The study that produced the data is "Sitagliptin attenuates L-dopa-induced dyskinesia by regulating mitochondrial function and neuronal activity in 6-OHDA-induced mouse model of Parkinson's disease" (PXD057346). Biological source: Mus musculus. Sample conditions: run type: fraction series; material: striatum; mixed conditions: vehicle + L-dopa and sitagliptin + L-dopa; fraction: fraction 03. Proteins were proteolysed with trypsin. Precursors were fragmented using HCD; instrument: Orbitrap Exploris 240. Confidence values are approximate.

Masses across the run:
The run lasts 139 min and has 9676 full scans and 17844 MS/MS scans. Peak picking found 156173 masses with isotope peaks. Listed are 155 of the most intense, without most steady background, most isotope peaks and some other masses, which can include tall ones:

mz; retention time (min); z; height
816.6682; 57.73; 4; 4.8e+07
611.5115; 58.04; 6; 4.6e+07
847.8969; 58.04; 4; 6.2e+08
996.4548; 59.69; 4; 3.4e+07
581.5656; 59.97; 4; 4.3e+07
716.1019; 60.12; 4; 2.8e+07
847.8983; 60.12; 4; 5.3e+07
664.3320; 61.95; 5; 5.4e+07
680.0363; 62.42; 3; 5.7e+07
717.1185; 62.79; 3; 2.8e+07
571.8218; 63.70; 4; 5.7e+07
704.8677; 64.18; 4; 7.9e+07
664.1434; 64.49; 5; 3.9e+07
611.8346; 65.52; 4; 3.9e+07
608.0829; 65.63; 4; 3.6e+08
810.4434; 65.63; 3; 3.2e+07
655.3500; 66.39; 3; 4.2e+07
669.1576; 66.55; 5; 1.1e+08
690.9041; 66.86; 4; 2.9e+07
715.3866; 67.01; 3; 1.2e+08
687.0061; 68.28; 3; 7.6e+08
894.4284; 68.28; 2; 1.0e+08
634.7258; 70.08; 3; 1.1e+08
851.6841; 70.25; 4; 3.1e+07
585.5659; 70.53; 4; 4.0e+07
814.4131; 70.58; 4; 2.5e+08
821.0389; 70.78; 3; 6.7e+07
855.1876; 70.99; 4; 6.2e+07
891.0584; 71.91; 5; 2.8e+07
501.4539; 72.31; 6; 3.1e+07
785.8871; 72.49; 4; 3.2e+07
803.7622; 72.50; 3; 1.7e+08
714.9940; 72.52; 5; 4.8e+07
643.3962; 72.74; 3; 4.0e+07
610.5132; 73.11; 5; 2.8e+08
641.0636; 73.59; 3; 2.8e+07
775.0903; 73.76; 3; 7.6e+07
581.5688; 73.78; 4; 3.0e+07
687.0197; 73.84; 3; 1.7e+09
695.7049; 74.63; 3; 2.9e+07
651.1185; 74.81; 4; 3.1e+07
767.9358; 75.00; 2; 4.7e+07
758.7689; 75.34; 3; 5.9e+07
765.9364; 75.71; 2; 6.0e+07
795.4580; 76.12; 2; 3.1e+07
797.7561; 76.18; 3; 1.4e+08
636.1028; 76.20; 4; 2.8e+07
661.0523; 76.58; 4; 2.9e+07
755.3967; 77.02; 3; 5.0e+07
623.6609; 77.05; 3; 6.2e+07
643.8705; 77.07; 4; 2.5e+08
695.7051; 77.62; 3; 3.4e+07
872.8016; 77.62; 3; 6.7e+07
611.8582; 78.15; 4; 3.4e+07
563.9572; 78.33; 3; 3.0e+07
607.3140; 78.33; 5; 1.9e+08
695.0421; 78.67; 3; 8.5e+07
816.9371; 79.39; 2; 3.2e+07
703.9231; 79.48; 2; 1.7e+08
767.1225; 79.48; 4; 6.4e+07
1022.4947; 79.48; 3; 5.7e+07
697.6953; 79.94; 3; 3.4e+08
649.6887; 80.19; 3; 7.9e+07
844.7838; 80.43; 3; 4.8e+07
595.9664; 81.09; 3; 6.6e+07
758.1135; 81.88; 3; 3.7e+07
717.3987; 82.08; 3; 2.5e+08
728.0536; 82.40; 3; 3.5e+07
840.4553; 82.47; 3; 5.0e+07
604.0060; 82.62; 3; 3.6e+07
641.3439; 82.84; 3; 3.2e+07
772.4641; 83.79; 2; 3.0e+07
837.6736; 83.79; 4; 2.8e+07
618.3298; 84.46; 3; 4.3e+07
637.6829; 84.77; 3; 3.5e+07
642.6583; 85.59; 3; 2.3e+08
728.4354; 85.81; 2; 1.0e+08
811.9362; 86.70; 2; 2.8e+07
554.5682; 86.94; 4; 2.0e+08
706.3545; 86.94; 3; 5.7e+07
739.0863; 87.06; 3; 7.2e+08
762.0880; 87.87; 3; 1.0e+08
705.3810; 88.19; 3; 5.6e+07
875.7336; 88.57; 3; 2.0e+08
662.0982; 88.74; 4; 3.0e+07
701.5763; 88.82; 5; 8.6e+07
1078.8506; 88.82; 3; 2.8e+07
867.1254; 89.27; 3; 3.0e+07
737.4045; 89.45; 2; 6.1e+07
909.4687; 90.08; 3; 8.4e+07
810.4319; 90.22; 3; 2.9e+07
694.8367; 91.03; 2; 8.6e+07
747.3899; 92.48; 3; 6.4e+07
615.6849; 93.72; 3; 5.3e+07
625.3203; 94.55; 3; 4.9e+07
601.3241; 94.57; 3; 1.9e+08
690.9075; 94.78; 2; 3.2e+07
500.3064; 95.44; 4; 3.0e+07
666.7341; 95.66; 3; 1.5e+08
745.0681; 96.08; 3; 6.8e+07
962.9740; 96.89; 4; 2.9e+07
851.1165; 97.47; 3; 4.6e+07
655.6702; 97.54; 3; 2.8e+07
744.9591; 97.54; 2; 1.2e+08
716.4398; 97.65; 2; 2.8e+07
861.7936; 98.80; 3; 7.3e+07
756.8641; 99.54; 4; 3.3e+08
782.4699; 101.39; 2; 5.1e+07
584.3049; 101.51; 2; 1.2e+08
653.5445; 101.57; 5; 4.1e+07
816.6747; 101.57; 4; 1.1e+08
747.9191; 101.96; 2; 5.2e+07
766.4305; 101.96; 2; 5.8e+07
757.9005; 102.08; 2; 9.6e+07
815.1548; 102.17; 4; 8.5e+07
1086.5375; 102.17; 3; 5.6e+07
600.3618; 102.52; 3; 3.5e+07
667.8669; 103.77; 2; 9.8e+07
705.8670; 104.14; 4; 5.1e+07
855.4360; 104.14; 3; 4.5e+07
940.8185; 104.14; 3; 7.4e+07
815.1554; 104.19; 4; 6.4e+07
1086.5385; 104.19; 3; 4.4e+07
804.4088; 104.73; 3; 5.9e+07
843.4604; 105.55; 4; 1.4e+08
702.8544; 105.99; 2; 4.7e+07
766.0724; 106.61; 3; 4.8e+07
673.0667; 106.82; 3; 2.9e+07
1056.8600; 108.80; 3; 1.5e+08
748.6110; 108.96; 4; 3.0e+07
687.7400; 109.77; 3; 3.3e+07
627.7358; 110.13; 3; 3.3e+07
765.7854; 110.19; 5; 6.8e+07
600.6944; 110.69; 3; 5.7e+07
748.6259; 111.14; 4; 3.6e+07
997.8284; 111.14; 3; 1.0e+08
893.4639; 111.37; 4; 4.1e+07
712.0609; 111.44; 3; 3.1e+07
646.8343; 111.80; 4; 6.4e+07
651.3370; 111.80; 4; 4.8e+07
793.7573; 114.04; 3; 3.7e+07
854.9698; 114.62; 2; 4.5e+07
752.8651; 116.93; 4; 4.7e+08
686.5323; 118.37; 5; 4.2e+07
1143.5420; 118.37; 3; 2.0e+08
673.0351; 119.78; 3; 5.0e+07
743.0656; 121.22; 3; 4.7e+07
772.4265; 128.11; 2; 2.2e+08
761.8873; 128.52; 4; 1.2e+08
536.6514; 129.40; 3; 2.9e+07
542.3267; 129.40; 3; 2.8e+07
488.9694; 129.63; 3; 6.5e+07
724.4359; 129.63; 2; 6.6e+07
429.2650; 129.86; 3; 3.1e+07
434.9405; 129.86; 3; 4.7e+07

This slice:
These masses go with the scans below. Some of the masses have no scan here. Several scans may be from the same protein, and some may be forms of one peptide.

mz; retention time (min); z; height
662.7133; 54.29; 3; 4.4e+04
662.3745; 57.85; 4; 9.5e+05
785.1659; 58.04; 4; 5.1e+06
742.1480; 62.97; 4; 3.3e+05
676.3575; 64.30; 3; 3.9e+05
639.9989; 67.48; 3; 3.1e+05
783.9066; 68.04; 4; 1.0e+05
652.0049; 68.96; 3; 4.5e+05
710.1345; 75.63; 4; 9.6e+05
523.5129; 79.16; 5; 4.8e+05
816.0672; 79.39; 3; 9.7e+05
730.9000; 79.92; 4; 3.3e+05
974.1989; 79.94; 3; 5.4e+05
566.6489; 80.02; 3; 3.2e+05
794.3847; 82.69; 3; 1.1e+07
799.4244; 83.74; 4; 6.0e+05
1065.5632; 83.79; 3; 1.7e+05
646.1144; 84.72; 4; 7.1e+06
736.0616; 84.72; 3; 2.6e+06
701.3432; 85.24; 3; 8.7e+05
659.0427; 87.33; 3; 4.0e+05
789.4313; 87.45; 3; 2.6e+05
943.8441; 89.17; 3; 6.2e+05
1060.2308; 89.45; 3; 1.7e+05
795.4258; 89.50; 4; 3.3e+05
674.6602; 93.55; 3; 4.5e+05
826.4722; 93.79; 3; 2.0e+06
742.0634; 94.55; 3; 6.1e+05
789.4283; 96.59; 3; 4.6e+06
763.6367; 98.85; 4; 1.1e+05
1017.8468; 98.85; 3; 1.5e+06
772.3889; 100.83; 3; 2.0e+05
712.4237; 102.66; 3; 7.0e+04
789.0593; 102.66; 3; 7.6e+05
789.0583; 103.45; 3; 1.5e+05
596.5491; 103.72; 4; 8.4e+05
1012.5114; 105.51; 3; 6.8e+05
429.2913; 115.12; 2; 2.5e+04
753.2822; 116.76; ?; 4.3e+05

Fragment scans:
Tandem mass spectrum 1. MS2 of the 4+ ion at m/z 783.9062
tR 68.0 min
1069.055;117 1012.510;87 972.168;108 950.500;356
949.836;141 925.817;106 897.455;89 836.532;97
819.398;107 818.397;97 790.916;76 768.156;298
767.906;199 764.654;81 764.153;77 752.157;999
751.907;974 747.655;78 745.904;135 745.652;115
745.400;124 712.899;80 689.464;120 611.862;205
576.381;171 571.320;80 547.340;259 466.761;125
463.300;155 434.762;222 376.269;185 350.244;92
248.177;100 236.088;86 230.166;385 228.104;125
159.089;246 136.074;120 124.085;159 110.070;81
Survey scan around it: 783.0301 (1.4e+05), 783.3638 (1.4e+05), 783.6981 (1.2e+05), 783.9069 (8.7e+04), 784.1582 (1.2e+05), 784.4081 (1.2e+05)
Ion assignments: 230.166: whole tag; 376.269: y1; 463.300: y2; 547.340: y7++; 576.381: y3; 611.862: y8++; 689.464: y4; 767.906: p-CH4SO++++; 768.156: p-CH4SO++++ 13C; 790.916: y11++; 836.532: y5; 1012.510: y15++; 1069.055: y16++
Proposed sequence: [+229.1629]-M[+15.9949]M[+15.9949]K[+229.1629]DISNLEENDETRFILSK[+229.1629], high

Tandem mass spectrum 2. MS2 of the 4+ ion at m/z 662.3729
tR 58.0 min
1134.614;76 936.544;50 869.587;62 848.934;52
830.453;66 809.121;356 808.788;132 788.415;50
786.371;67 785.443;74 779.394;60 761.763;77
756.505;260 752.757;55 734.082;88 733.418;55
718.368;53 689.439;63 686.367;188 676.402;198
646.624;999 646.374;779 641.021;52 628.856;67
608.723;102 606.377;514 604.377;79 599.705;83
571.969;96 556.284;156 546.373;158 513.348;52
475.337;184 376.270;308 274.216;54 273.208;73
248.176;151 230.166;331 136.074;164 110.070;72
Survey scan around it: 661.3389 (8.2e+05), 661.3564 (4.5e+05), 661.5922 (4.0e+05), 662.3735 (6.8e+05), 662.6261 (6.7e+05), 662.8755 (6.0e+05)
Ion assignments: 230.166: whole tag; 273.208: a1; 376.270: y1; 475.337: y2; 513.348: y7++; 546.373: y3; 556.284: b4-CH4SO; 599.705: y12+++; 606.377: y9++; 646.374: p-CH4SO++++; 646.624: p-CH4SO++++ 13C; 676.402: y14+++; 718.368: b9++; 756.505: y5; 786.371: b6-CH4SO; 869.587: y6
Proposed sequence: [+229.1629]-AM[+15.9949]GDTEIK[+229.1629]DGERLPLAVK[+229.1629], high

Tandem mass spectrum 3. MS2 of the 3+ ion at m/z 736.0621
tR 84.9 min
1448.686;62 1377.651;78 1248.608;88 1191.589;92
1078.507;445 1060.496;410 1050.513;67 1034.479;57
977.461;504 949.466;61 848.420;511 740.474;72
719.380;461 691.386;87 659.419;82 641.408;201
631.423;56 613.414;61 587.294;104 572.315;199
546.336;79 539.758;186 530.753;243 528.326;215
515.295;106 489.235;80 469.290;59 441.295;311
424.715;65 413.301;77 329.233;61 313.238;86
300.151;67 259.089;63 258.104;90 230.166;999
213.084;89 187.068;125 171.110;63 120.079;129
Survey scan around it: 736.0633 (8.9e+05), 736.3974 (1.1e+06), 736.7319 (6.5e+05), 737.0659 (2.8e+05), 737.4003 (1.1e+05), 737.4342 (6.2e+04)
Ion assignments: 120.079: imm(F); 171.110: internal LG; 187.068: internal GE; 230.166: whole tag; 258.104: internal GEA; 259.089: internal EE; 300.151: internal LGE; 329.233: b1; 441.295: y2-H2O; 515.295: b3; 528.326: y3-H2O; 546.336: y3; 572.315: b4; 641.408: y4-H2O; 659.419: y4; 691.386: a5; 719.380: b5; 740.474: y5-H2O; 848.420: b6; 949.466: a7; 977.461: b7; 1050.513: a8; 1060.496: b8-H2O; 1078.507: b8; 1191.589: b9; 1248.608: b10; 1377.651: b11; 1448.686: b12
Proposed sequence: [+229.1629]-VGEGFEETLGEAVIST[-18.0106]K[+229.1629], very low; or [+229.1629]-VGEGFEETLGEAVLST[-18.0106]K[+229.1629], very low; or [+229.1629]-VGEGFEETLGEAVIS[-18.0106]TK[+229.1629], very low

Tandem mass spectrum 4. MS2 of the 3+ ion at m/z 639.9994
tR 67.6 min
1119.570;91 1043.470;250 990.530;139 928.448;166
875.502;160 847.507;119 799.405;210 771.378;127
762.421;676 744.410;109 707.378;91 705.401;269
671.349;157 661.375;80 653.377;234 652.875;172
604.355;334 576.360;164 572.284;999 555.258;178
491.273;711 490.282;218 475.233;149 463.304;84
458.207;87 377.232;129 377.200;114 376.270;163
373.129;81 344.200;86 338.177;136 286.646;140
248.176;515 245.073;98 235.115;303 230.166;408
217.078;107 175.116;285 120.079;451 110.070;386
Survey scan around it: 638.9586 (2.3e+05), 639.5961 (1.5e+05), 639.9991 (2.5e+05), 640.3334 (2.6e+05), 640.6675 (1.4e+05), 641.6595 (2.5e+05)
Ion assignments: 110.070: imm(H); 120.079: imm(F); 175.116: y1; 217.078: internal N[+0.9840]E-CO; 230.166: whole tag; 235.115: internal PH; 245.073: internal N[+0.9840]E; 286.646: y4++; 338.177: y2; 373.129: internal N[+0.9840]EQ; 377.232: b1; 458.207: y3-NH3; 475.233: y3; 491.273: b2; 555.258: y4-NH3; 572.284: y4; 576.360: a3; 604.355: b3; 671.349: y5; 705.401: b4; 744.410: b5-H2O; 762.421: b5; 771.378: y13++; 799.405: y6; 847.507: a6; 875.502: b6; 928.448: y7; 990.530: b7; 1043.470: y8; 1119.570: b8
Proposed sequence: [+229.1629]-FNLTGLN[+0.9840]EQVPHYR, high

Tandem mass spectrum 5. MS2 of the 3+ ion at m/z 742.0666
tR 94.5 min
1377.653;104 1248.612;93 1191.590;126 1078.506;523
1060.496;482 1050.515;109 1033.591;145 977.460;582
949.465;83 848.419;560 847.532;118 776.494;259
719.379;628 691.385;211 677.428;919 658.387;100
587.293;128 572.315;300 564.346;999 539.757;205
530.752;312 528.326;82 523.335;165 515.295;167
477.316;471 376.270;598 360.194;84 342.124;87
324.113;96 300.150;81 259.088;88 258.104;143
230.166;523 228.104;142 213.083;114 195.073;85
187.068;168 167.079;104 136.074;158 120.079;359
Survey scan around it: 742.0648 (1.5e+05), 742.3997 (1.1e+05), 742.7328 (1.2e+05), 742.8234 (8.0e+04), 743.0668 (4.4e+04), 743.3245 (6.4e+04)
Ion assignments: 120.079: imm(F); 187.068: internal GE; 230.166: whole tag; 258.104: internal GEA; 259.088: internal EE; 300.150: internal LGE; 376.270: y1; 477.316: y2; 515.295: b3; 564.346: y3; 572.315: b4; 677.428: y4; 691.385: a5; 719.379: b5; 776.494: y5; 847.532: y6; 848.419: b6; 949.465: a7; 977.460: b7; 1033.591: y8; 1050.515: a8; 1060.496: b8-H2O; 1078.506: b8; 1191.590: b9; 1248.612: b10; 1377.653: b11
Proposed sequence: [+229.1629]-VGEGFEETLGEAVISTK[+229.1629], low; or [+229.1629]-VGEGFEETLGEAVLSTK[+229.1629], low
I/L variants: identical fragment masses.

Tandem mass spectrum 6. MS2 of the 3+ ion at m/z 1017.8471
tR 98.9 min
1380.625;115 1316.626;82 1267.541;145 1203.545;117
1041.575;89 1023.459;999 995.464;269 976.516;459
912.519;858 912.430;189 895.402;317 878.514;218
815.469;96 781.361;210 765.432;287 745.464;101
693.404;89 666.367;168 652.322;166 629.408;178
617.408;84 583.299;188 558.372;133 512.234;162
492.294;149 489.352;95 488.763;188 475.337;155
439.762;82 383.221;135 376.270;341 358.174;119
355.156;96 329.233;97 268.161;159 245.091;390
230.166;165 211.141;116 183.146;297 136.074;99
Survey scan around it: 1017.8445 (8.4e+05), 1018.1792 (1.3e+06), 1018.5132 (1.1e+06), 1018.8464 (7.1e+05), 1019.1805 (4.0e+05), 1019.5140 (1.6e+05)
Ion assignments: 136.074: imm(Y); 183.146: internal LP-CO; 211.141: internal LP; 230.166: whole tag; 245.091: internal PM[+15.9949]; 268.161: internal PIG; 329.233: b1; 355.156: internal PGEA; 358.174: internal PM[+15.9949]L; 376.270: y1; 475.337: y2; 488.763: y7++; 492.294: b2; 558.372: y3-CH4SO; 583.299: internal PIGLSD; 629.408: y4-CH4SO; 652.322: b3; 693.404: y4; 781.361: b4; 815.469: y6-CH4SO; 895.402: b5; 912.519: y7-CH4SO; 976.516: y7; 995.464: a6; 1023.459: b6; 1203.545: b8-CH4SO; 1267.541: b8; 1316.626: b9-CH4SO; 1380.625: b9
Proposed sequence: [+229.1629]-VYC[+57.0215]ENQPM[+15.9949]LPIGLSDIPGEAM[+15.9949]VK[+229.1629], high

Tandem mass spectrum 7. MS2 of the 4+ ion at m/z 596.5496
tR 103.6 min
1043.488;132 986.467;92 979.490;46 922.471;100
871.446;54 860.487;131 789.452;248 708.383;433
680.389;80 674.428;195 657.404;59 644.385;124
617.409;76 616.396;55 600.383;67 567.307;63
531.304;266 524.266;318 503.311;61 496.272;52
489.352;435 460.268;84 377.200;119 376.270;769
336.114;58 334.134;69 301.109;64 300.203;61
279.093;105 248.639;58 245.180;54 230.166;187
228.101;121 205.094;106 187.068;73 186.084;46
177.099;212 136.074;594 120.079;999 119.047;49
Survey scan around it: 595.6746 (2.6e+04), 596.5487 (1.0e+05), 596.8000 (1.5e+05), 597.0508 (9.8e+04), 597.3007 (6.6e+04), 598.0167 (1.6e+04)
Ion assignments: 120.079: imm(F); 136.074: imm(Y); 177.099: internal GF-CO; 186.084: internal GQ; 187.068: internal EG; 205.094: internal GF; 230.166: whole tag; 245.180: y2++; 279.093: internal YD; 301.109: internal N[+0.9840]GQ; 334.134: internal GFE; 336.114: internal YDG; 376.270: y1; 377.200: b1; 460.268: b2-CH4SO; 489.352: y2; 496.272: a2; 524.266: b2; 531.304: b3-CH4SO; 567.307: a3; 600.383: y3-NH3; 617.409: y3; 644.385: b4-CH4SO; 657.404: y4-NH3; 674.428: y4; 680.389: a4; 708.383: b4; 789.452: y5; 860.487: y6; 871.446: b5; 922.471: b6-CH4SO; 979.490: b7-CH4SO; 986.467: b6; 1043.488: b7
Proposed sequence: [+229.1629]-M[+15.9949]FAIYDGFEGFAN[+0.9840]GQIK[+229.1629], fairly high

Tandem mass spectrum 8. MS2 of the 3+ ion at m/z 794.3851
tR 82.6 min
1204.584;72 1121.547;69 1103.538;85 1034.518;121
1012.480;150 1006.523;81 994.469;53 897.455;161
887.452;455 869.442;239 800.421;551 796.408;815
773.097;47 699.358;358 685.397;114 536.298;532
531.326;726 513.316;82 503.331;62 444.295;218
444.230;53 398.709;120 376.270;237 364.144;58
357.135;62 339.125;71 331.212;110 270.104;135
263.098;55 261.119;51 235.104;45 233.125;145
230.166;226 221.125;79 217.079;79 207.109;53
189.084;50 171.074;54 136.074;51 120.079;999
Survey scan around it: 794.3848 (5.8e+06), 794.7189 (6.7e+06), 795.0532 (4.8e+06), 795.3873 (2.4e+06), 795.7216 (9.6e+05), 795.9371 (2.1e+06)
Ion assignments: 120.079: imm(F); 136.074: imm(Y); 171.074: internal ST-H2O; 189.084: internal ST; 207.109: internal SF-CO; 217.079: internal DT; 230.166: whole tag; 233.125: internal PY-CO; 235.104: internal SF; 261.119: internal PY; 263.098: internal FD; 270.104: internal PGD; 331.212: b1; 357.135: internal SPGD; 364.144: internal TFD; 376.270: y1; 398.709: y4++; 444.295: b2; 503.331: a3; 513.316: b3-H2O; 531.326: b3; 536.298: y2; 685.397: b5; 699.358: y3; 796.408: y4; 800.421: b6; 869.442: b7-H2O; 887.452: b7; 897.455: y5; 994.469: y6-H2O; 1006.523: a8; 1012.480: y6; 1034.518: b8; 1103.538: b9-H2O; 1121.547: b9; 1204.584: b10-H2O
Proposed sequence: [+229.1629]-TLSPGDSFSTFDTPYC[+57.0215]K[+229.1629], high

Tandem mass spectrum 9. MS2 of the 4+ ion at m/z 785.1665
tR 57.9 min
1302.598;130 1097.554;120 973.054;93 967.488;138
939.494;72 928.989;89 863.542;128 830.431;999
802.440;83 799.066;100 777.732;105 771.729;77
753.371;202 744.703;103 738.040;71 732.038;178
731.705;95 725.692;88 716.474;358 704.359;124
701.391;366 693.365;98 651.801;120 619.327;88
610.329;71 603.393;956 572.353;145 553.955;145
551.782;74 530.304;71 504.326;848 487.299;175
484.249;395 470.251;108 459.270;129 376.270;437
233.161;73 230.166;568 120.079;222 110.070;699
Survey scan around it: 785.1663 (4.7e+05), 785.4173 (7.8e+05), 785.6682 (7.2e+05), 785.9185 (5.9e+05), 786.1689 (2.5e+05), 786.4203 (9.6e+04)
Ion assignments: 110.070: imm(H); 120.079: imm(F); 230.166: whole tag; 376.270: y1; 459.270: b2; 484.249: b6++; 487.299: y2-NH3; 504.326: y2; 530.304: internal GDK[+229.1629]; 553.955: b10+++; 572.353: b3; 603.393: y3; 619.327: b12+++; 651.801: b9++; 693.365: internal YGDK[+229.1629]; 701.391: b4; 716.474: y4; 802.440: a5; 830.431: b5; 863.542: y5; 939.494: a6; 967.488: b6; 1302.598: b9
Proposed sequence: [+229.1629]-QTLEEHYGDK[+229.1629]PVGM[+15.9949]GGTFIVQK[+229.1629], high

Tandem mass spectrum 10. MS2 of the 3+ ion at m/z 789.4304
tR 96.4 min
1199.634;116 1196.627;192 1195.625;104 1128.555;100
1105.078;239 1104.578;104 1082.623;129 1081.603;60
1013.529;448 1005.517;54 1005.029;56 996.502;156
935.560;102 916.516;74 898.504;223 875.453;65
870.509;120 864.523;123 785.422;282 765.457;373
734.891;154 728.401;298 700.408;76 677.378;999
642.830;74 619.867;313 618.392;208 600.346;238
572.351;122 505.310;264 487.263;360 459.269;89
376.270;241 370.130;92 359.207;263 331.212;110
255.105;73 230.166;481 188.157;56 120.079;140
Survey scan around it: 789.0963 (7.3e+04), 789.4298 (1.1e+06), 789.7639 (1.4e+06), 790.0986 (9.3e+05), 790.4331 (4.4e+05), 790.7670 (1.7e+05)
Ion assignments: 120.079: imm(F); 230.166: whole tag; 331.212: a1; 359.207: b1; 376.270: y1; 459.269: a2; 487.263: b2; 505.310: y2; 572.351: a3; 600.346: b3; 618.392: y3; 619.867: y8++; 642.830: b9++; 677.378: y9++; 700.408: a4; 728.401: b4; 734.891: y10++; 765.457: y4; 785.422: b5; 864.523: y5; 870.509: a6; 875.453: y13-NH3++; 898.504: b6; 935.560: y6; 996.502: b7-NH3; 1013.529: b7; 1082.623: y7; 1128.555: b8
Proposed sequence: [+229.1629]-EQLQGLN[+0.9840]DRFAVFIEK[+229.1629], high

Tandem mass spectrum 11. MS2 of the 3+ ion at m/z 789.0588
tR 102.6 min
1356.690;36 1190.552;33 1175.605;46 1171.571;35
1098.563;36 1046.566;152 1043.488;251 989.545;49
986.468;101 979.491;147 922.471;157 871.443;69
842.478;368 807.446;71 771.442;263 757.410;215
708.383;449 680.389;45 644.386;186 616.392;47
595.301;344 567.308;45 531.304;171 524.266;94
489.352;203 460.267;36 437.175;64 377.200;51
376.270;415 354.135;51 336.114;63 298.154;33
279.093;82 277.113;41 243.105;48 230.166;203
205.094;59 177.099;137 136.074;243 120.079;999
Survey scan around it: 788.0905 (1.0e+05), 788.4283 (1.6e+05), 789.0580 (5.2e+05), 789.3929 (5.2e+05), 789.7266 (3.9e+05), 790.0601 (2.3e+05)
Compared with scan 7, this peptide measures about 18.01 Da lighter. Recurring here: scan 7's b1, b2, b4, b5, b6, b7, y1 and y2. Shifted by that mass: that scan's y5 to 771.442, y6 to 842.478.
Ion assignments: 120.079: imm(F); 136.074: imm(Y); 177.099: internal GF-CO; 205.094: internal GF; 230.166: whole tag; 277.113: internal FE; 279.093: internal YD; 336.114: internal YDG; 354.135: internal AN[-17.0265]GQ; 376.270: y1; 377.200: b1; 460.267: b2-CH4SO; 489.352: y2; 524.266: b2; 531.304: b3-CH4SO; 567.308: a3; 595.301: b3; 644.386: b4-CH4SO; 680.389: a4; 708.383: b4; 771.442: y5; 807.446: b5-CH4SO; 842.478: y6; 871.443: b5; 922.471: b6-CH4SO; 979.491: b7-CH4SO; 986.468: b6; 989.545: y7; 1043.488: b7; 1046.566: y8; 1175.605: y9; 1190.552: b8
Proposed sequence: [+229.1629]-M[+15.9949]FAIYDGFEGFAN[-17.0265]GQIK[+229.1629], low; or [+229.1629]-M[+15.9949]FAIYDGFEGFANGQ[-17.0265]IK[+229.1629], very low
The doubt is over which residue is modified.

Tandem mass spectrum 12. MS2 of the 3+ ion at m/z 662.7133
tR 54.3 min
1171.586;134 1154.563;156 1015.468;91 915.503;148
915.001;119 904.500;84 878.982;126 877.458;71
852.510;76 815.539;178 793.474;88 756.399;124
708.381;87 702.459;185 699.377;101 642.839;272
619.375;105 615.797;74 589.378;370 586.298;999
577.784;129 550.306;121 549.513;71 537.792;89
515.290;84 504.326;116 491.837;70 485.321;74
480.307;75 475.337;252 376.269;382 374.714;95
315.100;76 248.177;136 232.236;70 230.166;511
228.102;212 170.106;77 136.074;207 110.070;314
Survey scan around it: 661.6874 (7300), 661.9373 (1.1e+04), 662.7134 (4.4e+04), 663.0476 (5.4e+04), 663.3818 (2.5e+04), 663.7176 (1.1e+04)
Ion assignments: 110.070: imm(H); 136.074: imm(Y); 230.166: whole tag; 374.714: b4-NH3++; 376.269: y1; 475.337: y2; 480.307: b2; 577.784: b7-NH3++; 586.298: b7++; 589.378: y3; 619.375: b3-NH3; 642.839: b8++; 699.377: b9++; 702.459: y4; 756.399: b10++; 815.539: y5; 1154.563: b7-NH3; 1171.586: b7
Proposed sequence: [+229.1629]-HLREYQDLLNVK[+229.1629], high

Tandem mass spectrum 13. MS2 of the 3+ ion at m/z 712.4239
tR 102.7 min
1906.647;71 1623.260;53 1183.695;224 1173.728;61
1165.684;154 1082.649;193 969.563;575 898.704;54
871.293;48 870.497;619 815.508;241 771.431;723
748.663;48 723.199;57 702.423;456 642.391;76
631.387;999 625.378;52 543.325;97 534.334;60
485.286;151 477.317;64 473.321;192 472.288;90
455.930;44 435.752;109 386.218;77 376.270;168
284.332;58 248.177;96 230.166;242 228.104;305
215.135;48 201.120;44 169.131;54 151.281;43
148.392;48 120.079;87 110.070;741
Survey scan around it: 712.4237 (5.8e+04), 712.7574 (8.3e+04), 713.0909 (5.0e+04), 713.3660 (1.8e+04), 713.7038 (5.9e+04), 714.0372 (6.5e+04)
Ion assignments: 110.070: imm(H); 215.135: internal IT; 230.166: whole tag; 376.270: y1; 472.288: b2; 477.317: y2; 534.334: y3; 543.325: b3; 631.387: y4; 642.391: b4; 702.423: y5; 771.431: b5; 815.508: y6; 870.497: b6; 969.563: b7; 1082.649: b8; 1165.684: b9-H2O; 1183.695: b9
Proposed sequence: [+229.1629]-LQ[+0.9840]AVEVVITHLAPGTK[+229.1629], high

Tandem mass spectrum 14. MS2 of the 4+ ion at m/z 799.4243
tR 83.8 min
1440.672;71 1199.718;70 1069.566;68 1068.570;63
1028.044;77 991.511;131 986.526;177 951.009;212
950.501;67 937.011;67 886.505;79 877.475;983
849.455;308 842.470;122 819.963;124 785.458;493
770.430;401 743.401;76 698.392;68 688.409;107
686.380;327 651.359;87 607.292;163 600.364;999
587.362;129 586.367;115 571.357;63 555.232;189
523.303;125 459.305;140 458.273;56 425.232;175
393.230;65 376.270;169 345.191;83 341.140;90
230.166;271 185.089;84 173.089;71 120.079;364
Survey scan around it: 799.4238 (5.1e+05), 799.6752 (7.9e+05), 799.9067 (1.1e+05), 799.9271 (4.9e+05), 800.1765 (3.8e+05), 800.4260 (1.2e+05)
Ion assignments: 120.079: imm(F); 173.089: internal AT; 230.166: whole tag; 341.140: internal PQD; 345.191: b1; 376.270: y1; 393.230: y5-CH4SO++; 425.232: y5++; 458.273: b2; 459.305: y2-CH4SO; 523.303: y2; 555.232: internal PQDVD; 571.357: b3; 587.362: y3-CH4SO; 600.364: b7++; 651.359: y3; 686.380: b4; 688.409: y4-CH4SO; 698.392: internal K[+229.1629]PQD; 743.401: b5; 770.430: b10++; 785.458: y5-CH4SO; 819.963: b11++; 842.470: b6; 849.455: y5; 877.475: b12++; 886.505: y6-CH4SO; 950.501: y6; 951.009: b13++; 986.526: b14++; 1028.044: b15-H2O++; 1199.718: b7
Proposed sequence: [+229.1629]-DLLN[+0.9840]GVK[+229.1629]PQDVDFATTATPTQM[+15.9949]K[+229.1629], high

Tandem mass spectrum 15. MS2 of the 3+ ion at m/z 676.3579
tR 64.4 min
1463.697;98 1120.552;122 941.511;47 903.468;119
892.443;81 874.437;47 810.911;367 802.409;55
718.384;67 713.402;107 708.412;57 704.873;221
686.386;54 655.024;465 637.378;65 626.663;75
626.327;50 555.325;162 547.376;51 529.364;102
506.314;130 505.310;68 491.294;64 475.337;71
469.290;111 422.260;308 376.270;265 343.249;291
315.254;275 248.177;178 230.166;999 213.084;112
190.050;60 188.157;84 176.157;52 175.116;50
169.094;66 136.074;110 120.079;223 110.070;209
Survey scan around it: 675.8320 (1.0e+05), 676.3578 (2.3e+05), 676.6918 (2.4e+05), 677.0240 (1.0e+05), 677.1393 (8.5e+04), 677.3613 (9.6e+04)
Ion assignments: 136.074: imm(Y); 230.166: whole tag; 315.254: a1; 343.249: b1; 376.270: y1; 491.294: y2; 555.325: b3; 655.024: p-CH4SO+++; 718.384: b4; 874.437: b6-H2O; 892.443: b6; 1120.552: b8
Proposed sequence: [+229.1629]-LPDYSSIDIM[+15.9949]RDK[+229.1629], high

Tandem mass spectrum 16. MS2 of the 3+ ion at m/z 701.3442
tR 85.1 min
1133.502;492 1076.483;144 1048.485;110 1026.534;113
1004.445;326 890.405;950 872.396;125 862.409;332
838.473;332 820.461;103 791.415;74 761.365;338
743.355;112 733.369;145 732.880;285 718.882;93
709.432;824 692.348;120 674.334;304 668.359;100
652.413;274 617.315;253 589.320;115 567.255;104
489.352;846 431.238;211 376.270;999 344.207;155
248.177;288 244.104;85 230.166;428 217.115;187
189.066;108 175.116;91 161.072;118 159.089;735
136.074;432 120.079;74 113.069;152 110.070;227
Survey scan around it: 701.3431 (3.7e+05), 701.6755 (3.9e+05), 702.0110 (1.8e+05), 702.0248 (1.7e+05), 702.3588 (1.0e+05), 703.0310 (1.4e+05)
Ion assignments: 136.074: imm(Y); 159.089: imm(W); 161.072: internal GM-CO; 189.066: internal GM; 230.166: whole tag; 244.104: internal WG; 344.207: b1; 376.270: y1; 431.238: b2; 489.352: y2; 589.320: a3; 617.315: b3; 652.413: y3; 674.334: b4; 709.432: y4; 733.369: a5; 743.355: y11++; 761.365: b5; 820.461: y5-H2O; 838.473: y5; 862.409: a6; 872.396: b6-H2O; 890.405: b6; 1026.534: y7; 1048.485: a7; 1076.483: b7; 1133.502: b8
Proposed sequence: [+229.1629]-NSWGSEWGMEGYIK[+229.1629], high

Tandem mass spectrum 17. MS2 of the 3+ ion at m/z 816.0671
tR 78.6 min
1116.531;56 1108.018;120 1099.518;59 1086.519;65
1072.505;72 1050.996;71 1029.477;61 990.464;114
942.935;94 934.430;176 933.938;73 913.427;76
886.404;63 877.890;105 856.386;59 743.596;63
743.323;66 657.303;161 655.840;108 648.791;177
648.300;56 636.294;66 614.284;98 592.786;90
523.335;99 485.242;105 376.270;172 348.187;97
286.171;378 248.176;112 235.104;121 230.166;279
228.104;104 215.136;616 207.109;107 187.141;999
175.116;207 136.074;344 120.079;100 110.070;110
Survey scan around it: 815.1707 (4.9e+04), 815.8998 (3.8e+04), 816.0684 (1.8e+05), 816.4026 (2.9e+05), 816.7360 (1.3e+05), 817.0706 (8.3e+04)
Ion assignments: no assignments
Proposed sequence: none found

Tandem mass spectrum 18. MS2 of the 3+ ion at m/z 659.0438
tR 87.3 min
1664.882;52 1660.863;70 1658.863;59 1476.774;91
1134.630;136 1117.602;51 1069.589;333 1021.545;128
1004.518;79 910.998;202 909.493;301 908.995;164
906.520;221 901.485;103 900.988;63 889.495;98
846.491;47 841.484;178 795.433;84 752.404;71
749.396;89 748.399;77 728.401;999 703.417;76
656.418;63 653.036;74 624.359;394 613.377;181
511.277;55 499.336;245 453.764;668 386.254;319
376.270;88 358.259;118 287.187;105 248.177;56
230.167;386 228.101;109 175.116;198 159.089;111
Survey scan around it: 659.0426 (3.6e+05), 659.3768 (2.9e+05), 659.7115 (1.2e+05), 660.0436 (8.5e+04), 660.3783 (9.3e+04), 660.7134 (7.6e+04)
Ion assignments: 159.089: imm(W); 175.116: y1; 230.167: whole tag; 287.187: b1; 358.259: a2; 386.254: b2; 453.764: y5++; 499.336: b3; 511.277: y6++; 613.377: b4; 624.359: y8++; 653.036: p-H2O+++; 703.417: y4-NH3; 728.401: b5; 795.433: y11++; 841.484: b6; 889.495: y5-NH3; 906.520: y5; 1004.518: y6-NH3; 1021.545: y6; 1069.589: b8; 1117.602: y7-NH3; 1134.630: y7; 1476.774: y10
Proposed sequence: [+229.1629]-GVINDILDWK[+229.1629]TSR, high

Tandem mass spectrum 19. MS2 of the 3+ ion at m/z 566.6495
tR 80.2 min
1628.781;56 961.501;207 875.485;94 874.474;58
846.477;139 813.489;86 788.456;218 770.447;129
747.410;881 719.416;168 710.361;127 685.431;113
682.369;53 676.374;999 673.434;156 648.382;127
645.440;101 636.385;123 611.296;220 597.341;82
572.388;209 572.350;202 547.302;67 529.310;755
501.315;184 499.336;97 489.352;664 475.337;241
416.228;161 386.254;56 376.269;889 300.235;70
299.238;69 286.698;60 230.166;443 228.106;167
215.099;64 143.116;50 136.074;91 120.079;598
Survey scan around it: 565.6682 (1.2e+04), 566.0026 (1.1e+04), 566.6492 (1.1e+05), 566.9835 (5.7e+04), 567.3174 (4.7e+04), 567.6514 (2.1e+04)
Ion assignments: 120.079: imm(F); 215.099: internal VD; 230.166: whole tag; 376.269: y1; 416.228: b2; 489.352: y2; 501.315: a3; 529.310: b3; 572.388: y3-CH4SO; 636.385: y3; 648.382: a4; 673.434: y4-CH4SO; 676.374: b4; 719.416: y4-H2O; 747.410: b5; 788.456: y5-CH4SO; 846.477: b6; 961.501: b7
Proposed sequence: [+229.1629]-EGIFAVDTM[+15.9949]LK[+229.1629], high

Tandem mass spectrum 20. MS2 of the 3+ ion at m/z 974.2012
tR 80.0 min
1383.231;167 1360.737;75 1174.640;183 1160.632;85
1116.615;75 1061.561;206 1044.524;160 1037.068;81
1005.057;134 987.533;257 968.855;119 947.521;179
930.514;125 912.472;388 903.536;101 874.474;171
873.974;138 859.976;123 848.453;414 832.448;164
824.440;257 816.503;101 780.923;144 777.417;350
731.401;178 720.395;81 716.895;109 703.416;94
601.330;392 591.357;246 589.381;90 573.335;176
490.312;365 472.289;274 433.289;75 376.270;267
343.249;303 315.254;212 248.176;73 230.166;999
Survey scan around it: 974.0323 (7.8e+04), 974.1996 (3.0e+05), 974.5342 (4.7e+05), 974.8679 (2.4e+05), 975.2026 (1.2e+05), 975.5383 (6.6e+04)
Ion assignments: 230.166: whole tag; 315.254: a1; 343.249: b1; 376.270: y1; 433.289: y2; 472.289: b2; 490.312: y3; 573.335: a3; 591.357: y4; 601.330: b3; 716.895: b8++; 720.395: y5; 777.417: y6; 780.923: b9++; 824.440: b10++; 848.453: y7; 873.974: b11++; 874.474: b11++ 13C; 912.472: b6; 930.514: b12++; 947.521: y8; 987.533: b13++; 1005.057: y15++; 1037.068: b14++; 1061.561: y9; 1160.632: y18++; 1174.640: y10; 1360.737: y12
Proposed sequence: [+229.1629]-LEEPVDYK[+229.1629]QSVLNVAGETGGK[+229.1629], high

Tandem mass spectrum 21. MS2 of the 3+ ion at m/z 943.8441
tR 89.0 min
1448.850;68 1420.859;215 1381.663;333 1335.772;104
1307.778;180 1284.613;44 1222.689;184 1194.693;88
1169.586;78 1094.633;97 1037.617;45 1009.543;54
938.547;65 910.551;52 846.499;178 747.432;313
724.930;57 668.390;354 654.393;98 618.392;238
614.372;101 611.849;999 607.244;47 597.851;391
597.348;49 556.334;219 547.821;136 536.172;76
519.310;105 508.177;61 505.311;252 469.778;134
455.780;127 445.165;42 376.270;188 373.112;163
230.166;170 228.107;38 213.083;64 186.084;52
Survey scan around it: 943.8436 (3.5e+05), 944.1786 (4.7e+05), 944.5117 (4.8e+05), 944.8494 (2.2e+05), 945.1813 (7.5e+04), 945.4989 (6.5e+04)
Ion assignments: 186.084: internal GQ; 213.083: internal PD; 230.166: whole tag; 373.112: internal PDC[+57.0215]; 376.270: y1; 469.778: b6++; 505.311: y2; 519.310: b7++; 536.172: internal PDC[+57.0215]Y; 547.821: b8++; 597.348: b3-NH3; 611.849: b9++; 614.372: b3; 618.392: y3; 668.390: b10++; 724.930: b11++; 747.432: y4; 846.499: y5; 910.551: a6; 938.547: b6; 1037.617: b7; 1094.633: b8; 1169.586: y7; 1194.693: a9; 1222.689: b9; 1284.613: y8; 1307.778: a10; 1335.772: b10; 1381.663: y9; 1420.859: a11; 1448.850: b11
Proposed sequence: [+229.1629]-IRDQPVVGQLIPDC[+57.0215]YVELEK[+229.1629], high

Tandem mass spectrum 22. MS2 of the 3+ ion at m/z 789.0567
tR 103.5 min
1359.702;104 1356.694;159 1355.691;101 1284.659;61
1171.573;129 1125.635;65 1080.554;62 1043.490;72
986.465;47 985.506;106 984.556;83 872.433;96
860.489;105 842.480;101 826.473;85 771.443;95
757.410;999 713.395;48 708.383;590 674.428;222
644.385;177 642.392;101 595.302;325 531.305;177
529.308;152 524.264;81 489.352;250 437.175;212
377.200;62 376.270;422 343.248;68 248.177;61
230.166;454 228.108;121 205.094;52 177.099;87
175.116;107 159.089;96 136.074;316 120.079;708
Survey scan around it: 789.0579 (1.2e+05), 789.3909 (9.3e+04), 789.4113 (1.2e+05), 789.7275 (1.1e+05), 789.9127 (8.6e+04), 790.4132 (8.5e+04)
Against scan 7, the neutral mass is about 18.02 Da lighter. Recurring here: that scan's b1, b2, b4, b6, b7, y1, y2 and y4. Moved by the same mass: that scan's y5 to 771.443, y6 to 842.480.
Ion assignments: 120.079: imm(F); 136.074: imm(Y); 177.099: internal GF-CO; 205.094: internal GF; 230.166: whole tag; 376.270: y1; 377.200: b1; 489.352: y2; 524.264: b2; 531.305: b3-CH4SO; 595.302: b3; 644.385: b4-CH4SO; 674.428: y4; 708.383: b4; 771.443: y5; 842.480: y6; 986.465: b6; 1043.490: b7
Proposed sequence: [+229.1629]-M[+15.9949]FAIYDGFEGFAN[-17.0265]GQIK[+229.1629], medium

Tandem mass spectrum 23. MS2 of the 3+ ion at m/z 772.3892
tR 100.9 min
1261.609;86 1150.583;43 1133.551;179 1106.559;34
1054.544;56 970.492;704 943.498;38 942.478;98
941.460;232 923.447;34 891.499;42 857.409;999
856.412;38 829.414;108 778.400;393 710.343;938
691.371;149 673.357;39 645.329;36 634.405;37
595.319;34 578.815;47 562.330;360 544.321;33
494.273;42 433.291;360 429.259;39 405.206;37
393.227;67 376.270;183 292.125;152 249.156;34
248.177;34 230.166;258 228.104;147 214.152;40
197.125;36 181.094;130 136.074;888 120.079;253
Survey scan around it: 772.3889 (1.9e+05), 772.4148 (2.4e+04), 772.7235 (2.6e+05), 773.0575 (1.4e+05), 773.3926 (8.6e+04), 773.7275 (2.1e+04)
Ion assignments: 120.079: imm(F); 136.074: imm(Y); 230.166: whole tag; 292.125: internal YQ; 376.270: y1; 393.227: b1; 405.206: internal IYQ; 433.291: y2; 494.273: b2; 544.321: y3-H2O; 562.330: y3; 595.319: b3; 673.357: y4-H2O; 691.371: y4; 710.343: b4; 778.400: y5; 829.414: a5; 857.409: b5; 923.447: y6-H2O; 941.460: y6; 970.492: b6; 1054.544: y7; 1133.551: b7; 1261.609: b8
Proposed sequence: [+229.1629]-YTTDFIYQLYSEEGK[+229.1629], high

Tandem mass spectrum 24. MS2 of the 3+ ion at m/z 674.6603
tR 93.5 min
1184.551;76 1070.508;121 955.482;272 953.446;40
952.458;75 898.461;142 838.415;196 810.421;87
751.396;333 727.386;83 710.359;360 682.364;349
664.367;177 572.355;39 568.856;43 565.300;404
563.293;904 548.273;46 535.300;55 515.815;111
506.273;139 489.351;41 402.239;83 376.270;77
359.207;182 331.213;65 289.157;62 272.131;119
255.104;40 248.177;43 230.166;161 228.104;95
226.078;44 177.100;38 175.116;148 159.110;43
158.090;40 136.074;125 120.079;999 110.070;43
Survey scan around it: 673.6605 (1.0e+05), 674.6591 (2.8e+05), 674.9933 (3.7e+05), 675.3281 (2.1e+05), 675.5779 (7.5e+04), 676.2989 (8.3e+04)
Ion assignments: 120.079: imm(F); 136.074: imm(Y); 158.090: y1-NH3; 175.116: y1; 230.166: whole tag; 272.131: y2-NH3; 289.157: y2; 331.213: a1; 359.207: b1; 402.239: y3; 506.273: b2; 535.300: a3; 548.273: y4-NH3; 563.293: b3; 565.300: y4; 664.367: y5; 682.364: a4; 710.359: b4; 751.396: y6; 810.421: a5; 838.415: b5; 898.461: y7; 952.458: b6; 955.482: y8; 1070.508: y9; 1184.551: y10
Proposed sequence: [+229.1629]-EFGFQNN[+0.9840]GFSVYINR, high

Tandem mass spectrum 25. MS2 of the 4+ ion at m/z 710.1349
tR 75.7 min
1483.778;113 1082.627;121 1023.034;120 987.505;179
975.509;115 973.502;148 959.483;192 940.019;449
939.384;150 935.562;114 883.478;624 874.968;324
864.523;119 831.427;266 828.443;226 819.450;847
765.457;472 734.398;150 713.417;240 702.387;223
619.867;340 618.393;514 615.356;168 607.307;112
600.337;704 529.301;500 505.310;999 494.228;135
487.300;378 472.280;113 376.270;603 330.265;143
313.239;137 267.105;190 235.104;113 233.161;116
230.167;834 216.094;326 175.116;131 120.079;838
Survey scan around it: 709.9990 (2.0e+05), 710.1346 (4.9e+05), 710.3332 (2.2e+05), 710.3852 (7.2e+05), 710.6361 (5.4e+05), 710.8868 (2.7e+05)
Against scan 10, the neutral mass is about 471.24 Da heavier. Shared peaks include that scan's y1, y2, y3, y4, y5, y6, y7 and y8++.
Ion assignments: 120.079: imm(F); 216.094: b2; 230.167: whole tag; 376.270: y1; 487.300: y2-H2O; 505.310: y2; 615.356: internal K[+229.1629]EQ; 618.393: y3; 619.867: y8++; 702.387: b4; 734.398: y10++; 765.457: y4; 819.450: y12++; 831.427: b5; 864.523: y5; 874.968: y13-NH3++; 883.478: y13++; 935.562: y6; 940.019: y14++; 959.483: b6; 987.505: b15++; 1082.627: y7
Proposed sequence: TNEK[+229.1629]EQLQGLNDRFAVFIEK[+229.1629], high

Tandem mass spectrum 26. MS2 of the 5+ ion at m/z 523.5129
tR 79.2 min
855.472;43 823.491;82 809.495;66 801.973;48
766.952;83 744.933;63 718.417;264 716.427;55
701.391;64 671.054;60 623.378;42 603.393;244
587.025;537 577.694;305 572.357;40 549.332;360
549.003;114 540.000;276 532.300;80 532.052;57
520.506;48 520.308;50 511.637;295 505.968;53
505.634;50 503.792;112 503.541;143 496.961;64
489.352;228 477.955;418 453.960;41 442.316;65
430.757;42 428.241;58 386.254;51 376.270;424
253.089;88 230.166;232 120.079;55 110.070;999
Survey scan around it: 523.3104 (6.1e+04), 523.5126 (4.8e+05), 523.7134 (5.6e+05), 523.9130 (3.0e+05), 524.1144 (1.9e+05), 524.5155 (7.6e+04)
Ion assignments: 110.070: imm(H); 120.079: imm(F); 230.166: whole tag; 253.089: internal HD; 376.270: y1; 428.241: y5++; 430.757: b5++; 442.316: b2; 477.955: b8+++; 489.352: y2; 511.637: b9+++; 549.332: b10+++; 587.025: b11+++; 603.393: y3; 671.054: b13+++; 701.391: y4-NH3; 716.427: b8++; 718.417: y4; 766.952: b9++; 823.491: b10++; 855.472: y5
Proposed sequence: [+229.1629]-LVFRDVK[+229.1629]DTILHDNLK[+229.1629], high

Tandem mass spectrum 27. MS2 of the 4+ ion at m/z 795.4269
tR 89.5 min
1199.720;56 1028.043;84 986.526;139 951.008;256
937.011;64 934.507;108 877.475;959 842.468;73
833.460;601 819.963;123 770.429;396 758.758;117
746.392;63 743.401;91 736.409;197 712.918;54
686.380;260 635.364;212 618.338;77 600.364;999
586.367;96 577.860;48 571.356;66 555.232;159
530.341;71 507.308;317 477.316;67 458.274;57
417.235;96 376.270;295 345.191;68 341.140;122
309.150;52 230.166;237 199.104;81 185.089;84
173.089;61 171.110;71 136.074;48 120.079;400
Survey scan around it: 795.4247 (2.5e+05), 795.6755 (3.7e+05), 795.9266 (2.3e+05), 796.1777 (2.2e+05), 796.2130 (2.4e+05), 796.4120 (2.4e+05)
Relative to scan 14, this peptide measures about 15.99 Da lighter. Recurring here: scan 14's b7, b7++, b10++, b11++, b12++, b13++, b14++ and y1. Shifted by that mass, divided by the ion's charge: that scan's y2 to 507.308, y3 to 635.364, y5 to 833.460, y5++ to 417.235, y6 to 934.507.
Ion assignments: 120.079: imm(F); 171.110: internal TP-CO; 173.089: internal AT; 199.104: internal TP; 230.166: whole tag; 341.140: internal PQD; 345.191: b1; 376.270: y1; 417.235: y5++; 458.274: b2; 507.308: y2; 555.232: internal PQDVD; 571.356: b3; 600.364: b7++; 618.338: y3-NH3; 635.364: y3; 686.380: b4; 712.918: b9++; 736.409: y4; 743.401: b5; 770.429: b10++; 819.963: b11++; 833.460: y5; 842.468: b6; 877.475: b12++; 934.507: y6; 951.008: b13++; 986.526: b14++; 1028.043: b15-H2O++; 1199.720: b7
Proposed sequence: [+229.1629]-DLLN[+0.9840]GVK[+229.1629]PQDVDFATTATPTQMK[+229.1629], high

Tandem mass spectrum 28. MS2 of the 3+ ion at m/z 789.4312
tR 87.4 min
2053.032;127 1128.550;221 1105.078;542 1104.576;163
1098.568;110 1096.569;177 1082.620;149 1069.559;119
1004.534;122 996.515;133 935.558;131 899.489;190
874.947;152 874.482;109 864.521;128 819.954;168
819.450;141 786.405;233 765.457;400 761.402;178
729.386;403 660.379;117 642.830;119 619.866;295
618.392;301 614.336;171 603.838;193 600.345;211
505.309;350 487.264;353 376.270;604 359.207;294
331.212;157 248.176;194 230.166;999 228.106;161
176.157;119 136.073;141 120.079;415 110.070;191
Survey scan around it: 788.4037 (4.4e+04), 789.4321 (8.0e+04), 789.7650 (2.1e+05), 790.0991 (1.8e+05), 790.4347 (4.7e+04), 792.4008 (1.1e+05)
Same precursor as scan 10, but 9 min earlier. A modification may sit on another residue here, which would move the fragments between the two sites. Shared peaks include scan 10's y1, y2, y3, y4, y5, y6, y7 and y8++.
Ion assignments: 120.079: imm(F); 230.166: whole tag; 331.212: a1; 359.207: b1; 376.270: y1; 487.264: b2; 505.309: y2; 600.345: b3; 618.392: y3; 619.866: y8++; 642.830: b9++; 729.386: b4; 765.457: y4; 786.405: b5; 819.450: y12++; 819.954: y12++ 13C; 864.521: y5; 874.947: b13++; 899.489: b6; 935.558: y6; 1004.534: y15++; 1082.620: y7; 1128.550: b8
Proposed sequence: [+229.1629]-EQLQ[+0.9840]GLNDRFAVFIEK[+229.1629], high

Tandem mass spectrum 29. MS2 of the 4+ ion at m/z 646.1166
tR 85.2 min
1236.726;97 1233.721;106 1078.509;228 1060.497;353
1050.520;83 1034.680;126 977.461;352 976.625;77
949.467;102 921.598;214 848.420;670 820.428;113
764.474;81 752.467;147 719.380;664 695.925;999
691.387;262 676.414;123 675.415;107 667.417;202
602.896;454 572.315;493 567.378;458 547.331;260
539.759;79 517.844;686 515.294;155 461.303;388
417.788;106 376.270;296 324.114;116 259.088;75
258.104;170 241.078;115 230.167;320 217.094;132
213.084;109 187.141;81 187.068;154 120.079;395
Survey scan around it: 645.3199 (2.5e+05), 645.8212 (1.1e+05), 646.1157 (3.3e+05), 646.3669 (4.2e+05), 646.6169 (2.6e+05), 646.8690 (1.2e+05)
Ion assignments: 120.079: imm(F); 187.068: internal GE; 230.167: whole tag; 241.078: internal EE-H2O; 258.104: internal GEA; 259.088: internal EE; 376.270: y1; 417.788: y3++; 461.303: y4++; 515.294: b3; 517.844: y5++; 567.378: y6++; 572.315: b4; 602.896: y7++; 667.417: y8++; 691.387: a5; 695.925: y9++; 719.380: b5; 752.467: y10++; 820.428: a6; 848.420: b6; 921.598: y4; 949.467: a7; 977.461: b7; 1034.680: y5; 1050.520: a8; 1060.497: b8-H2O; 1078.509: b8
Proposed sequence: [+229.1629]-VGEGFEETLGEAVISTK[+229.1629]K[+229.1629], low; or [+229.1629]-VGEGFEETLGEAVLSTK[+229.1629]K[+229.1629], low
I/L variants: identical fragment masses.

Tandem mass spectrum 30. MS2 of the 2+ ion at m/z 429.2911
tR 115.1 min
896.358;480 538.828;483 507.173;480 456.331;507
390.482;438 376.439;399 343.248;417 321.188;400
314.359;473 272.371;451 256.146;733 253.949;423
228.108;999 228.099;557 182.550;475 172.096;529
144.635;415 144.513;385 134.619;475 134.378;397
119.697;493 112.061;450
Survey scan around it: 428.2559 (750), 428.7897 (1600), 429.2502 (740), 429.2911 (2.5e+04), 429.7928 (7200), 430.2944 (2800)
Ion assignments: no assignments
Proposed sequence: unassigned

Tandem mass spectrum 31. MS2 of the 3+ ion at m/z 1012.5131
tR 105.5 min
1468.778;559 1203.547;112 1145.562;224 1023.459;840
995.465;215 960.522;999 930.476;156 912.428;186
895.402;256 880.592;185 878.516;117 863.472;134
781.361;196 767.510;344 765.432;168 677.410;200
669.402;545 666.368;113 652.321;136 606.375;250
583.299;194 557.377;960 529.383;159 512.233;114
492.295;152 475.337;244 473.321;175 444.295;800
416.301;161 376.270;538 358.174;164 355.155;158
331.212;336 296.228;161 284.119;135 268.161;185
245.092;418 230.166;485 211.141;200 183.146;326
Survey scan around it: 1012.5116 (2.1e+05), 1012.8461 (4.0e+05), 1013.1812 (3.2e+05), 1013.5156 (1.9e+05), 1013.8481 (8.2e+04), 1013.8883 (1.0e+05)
Against scan 6, the neutral mass is about 16.00 Da lighter. Recurring here: scan 6's b2, b3, b4, b5, b6, y1 and y2. Moved by the same mass: that scan's y4 to 677.410, y7 to 960.522.
Ion assignments: 230.166: whole tag; 268.161: internal PIG; 284.119: internal PGE; 355.155: internal PGEA; 358.174: internal PM[+15.9949]L; 376.270: y1; 475.337: y2; 492.295: b2; 583.299: internal PIGLSD; 606.375: y3; 652.321: b3; 677.410: y4; 781.361: b4; 863.472: y6; 895.402: b5; 960.522: y7; 995.465: a6; 1023.459: b6; 1203.547: b8-CH4SO
Proposed sequence: [+229.1629]-VYC[+57.0215]ENQPM[+15.9949]LPIGLSDIPGEAMVK[+229.1629], high

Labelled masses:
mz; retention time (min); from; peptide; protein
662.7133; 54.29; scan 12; [+229.1629]-HLREYQDLLNVK[+229.1629]; Ina (or a close relative)
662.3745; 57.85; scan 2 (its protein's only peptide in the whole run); [+229.1629]-AM[+15.9949]GDTEIK[+229.1629]DGERLPLAVK[+229.1629]; Copb2 (rests on one peptide)
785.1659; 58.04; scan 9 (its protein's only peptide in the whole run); [+229.1629]-QTLEEHYGDK[+229.1629]PVGM[+15.9949]GGTFIVQK[+229.1629]; Ester hydrolase C11orf54 homolog (Q91V76) (rests on one peptide)
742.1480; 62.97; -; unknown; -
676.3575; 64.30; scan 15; [+229.1629]-LPDYSSIDIM[+15.9949]RDK[+229.1629]; Trip12
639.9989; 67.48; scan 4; [+229.1629]-FNLTGLN[+0.9840]EQVPHYR; Csnk2b
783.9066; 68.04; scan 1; [+229.1629]-M[+15.9949]M[+15.9949]K[+229.1629]DISNLEENDETRFILSK[+229.1629]; Slc6a17
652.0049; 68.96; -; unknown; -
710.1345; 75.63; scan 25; TNEK[+229.1629]EQLQGLNDRFAVFIEK[+229.1629]; Ina
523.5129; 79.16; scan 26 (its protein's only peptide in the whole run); [+229.1629]-LVFRDVK[+229.1629]DTILHDNLK[+229.1629]; Gna13 (rests on one peptide)
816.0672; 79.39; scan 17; unknown; -
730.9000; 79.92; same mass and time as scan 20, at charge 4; [+229.1629]-LEEPVDYK[+229.1629]QSVLNVAGETGGK[+229.1629]; Slc6a17
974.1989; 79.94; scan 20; [+229.1629]-LEEPVDYK[+229.1629]QSVLNVAGETGGK[+229.1629]; Slc6a17
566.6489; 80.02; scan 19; [+229.1629]-EGIFAVDTM[+15.9949]LK[+229.1629]; Trip12
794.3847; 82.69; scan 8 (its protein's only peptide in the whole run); [+229.1629]-TLSPGDSFSTFDTPYC[+57.0215]K[+229.1629]; Nit2 (rests on one peptide)
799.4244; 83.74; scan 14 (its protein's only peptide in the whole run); [+229.1629]-DLLN[+0.9840]GVK[+229.1629]PQDVDFATTATPTQM[+15.9949]K[+229.1629]; Trnt1 (rests on one peptide)
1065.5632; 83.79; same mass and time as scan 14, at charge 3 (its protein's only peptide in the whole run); [+229.1629]-DLLN[+0.9840]GVK[+229.1629]PQDVDFATTATPTQM[+15.9949]K[+229.1629]; Trnt1 (rests on one peptide)
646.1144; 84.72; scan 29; [+229.1629]-VGEGFEETLGEAVISTK[+229.1629]K[+229.1629] (I or L uncertain); Ina
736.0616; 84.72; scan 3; [+229.1629]-VGEGFEETLGEAVIST[-18.0106]K[+229.1629] (site uncertain); Ina
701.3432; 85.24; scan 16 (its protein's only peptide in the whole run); [+229.1629]-NSWGSEWGMEGYIK[+229.1629]; Ctsl (rests on one peptide)
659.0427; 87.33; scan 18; [+229.1629]-GVINDILDWK[+229.1629]TSR; Acaca
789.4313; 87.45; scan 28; [+229.1629]-EQLQ[+0.9840]GLNDRFAVFIEK[+229.1629]; Ina
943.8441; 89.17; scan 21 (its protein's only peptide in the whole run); [+229.1629]-IRDQPVVGQLIPDC[+57.0215]YVELEK[+229.1629]; Lrrk2 (rests on one peptide)
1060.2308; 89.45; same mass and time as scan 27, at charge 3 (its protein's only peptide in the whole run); [+229.1629]-DLLN[+0.9840]GVK[+229.1629]PQDVDFATTATPTQMK[+229.1629]; Trnt1 (rests on one peptide)
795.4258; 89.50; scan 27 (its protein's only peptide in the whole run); [+229.1629]-DLLN[+0.9840]GVK[+229.1629]PQDVDFATTATPTQMK[+229.1629]; Trnt1 (rests on one peptide)
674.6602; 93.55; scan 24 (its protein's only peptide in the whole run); [+229.1629]-EFGFQNN[+0.9840]GFSVYINR; Nploc4 (rests on one peptide)
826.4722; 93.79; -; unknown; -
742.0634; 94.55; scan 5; [+229.1629]-VGEGFEETLGEAVISTK[+229.1629] (I or L uncertain); Ina
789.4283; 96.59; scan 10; [+229.1629]-EQLQGLN[+0.9840]DRFAVFIEK[+229.1629]; Ina
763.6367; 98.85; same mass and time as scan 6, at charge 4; [+229.1629]-VYC[+57.0215]ENQPM[+15.9949]LPIGLSDIPGEAM[+15.9949]VK[+229.1629]; Csnk2b
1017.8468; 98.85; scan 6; [+229.1629]-VYC[+57.0215]ENQPM[+15.9949]LPIGLSDIPGEAM[+15.9949]VK[+229.1629]; Csnk2b
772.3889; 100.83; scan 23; [+229.1629]-YTTDFIYQLYSEEGK[+229.1629]; Pfkp
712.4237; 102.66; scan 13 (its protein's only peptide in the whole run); [+229.1629]-LQ[+0.9840]AVEVVITHLAPGTK[+229.1629]; Carhsp1 (rests on one peptide)
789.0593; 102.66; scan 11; [+229.1629]-M[+15.9949]FAIYDGFEGFAN[-17.0265]GQIK[+229.1629] (uncertain); Pfkp, if the peptide is right
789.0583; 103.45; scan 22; [+229.1629]-M[+15.9949]FAIYDGFEGFAN[-17.0265]GQIK[+229.1629] (uncertain); Pfkp, if the peptide is right
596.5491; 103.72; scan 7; [+229.1629]-M[+15.9949]FAIYDGFEGFAN[+0.9840]GQIK[+229.1629]; Pfkp
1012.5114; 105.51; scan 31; [+229.1629]-VYC[+57.0215]ENQPM[+15.9949]LPIGLSDIPGEAMVK[+229.1629]; Csnk2b
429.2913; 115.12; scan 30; unknown; -
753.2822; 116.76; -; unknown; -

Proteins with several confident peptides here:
- Scans 1 and 20: 2 peptides of Sodium-dependent neutral amino acid transporter SLC6A17 (Slc6a17, Q8BJI1). These scans cover residues 27-47 and 660-679 of its 727 residues.
- Scans 3, 5, 10, 12, 25, 28 and 29: 5 peptides of Alpha-internexin (Ina, P46660). These scans cover residues 92-111, 375-386 and 468-485 of its 501 residues. 1 of the peptides could also come from a close relative.
- Scans 4, 6 and 31: 2 peptides of Casein kinase II subunit beta (Csnk2b, P67871). These scans cover residues 34-47 and 112-134 of its 215 residues.
- Scans 7 and 23: 2 peptides of ATP-dependent 6-phosphofructokinase, platelet type (Pfkp, Q9WUA3). These scans cover residues 442-458 and 644-658 of its 784 residues. Scans 11 and 22 may belong here too.
- Scans 15 and 19: 2 peptides of E3 ubiquitin-protein ligase TRIP12 (Trip12, G5E870). These scans cover residues 747-757 and 1998-2010 of its 2025 residues.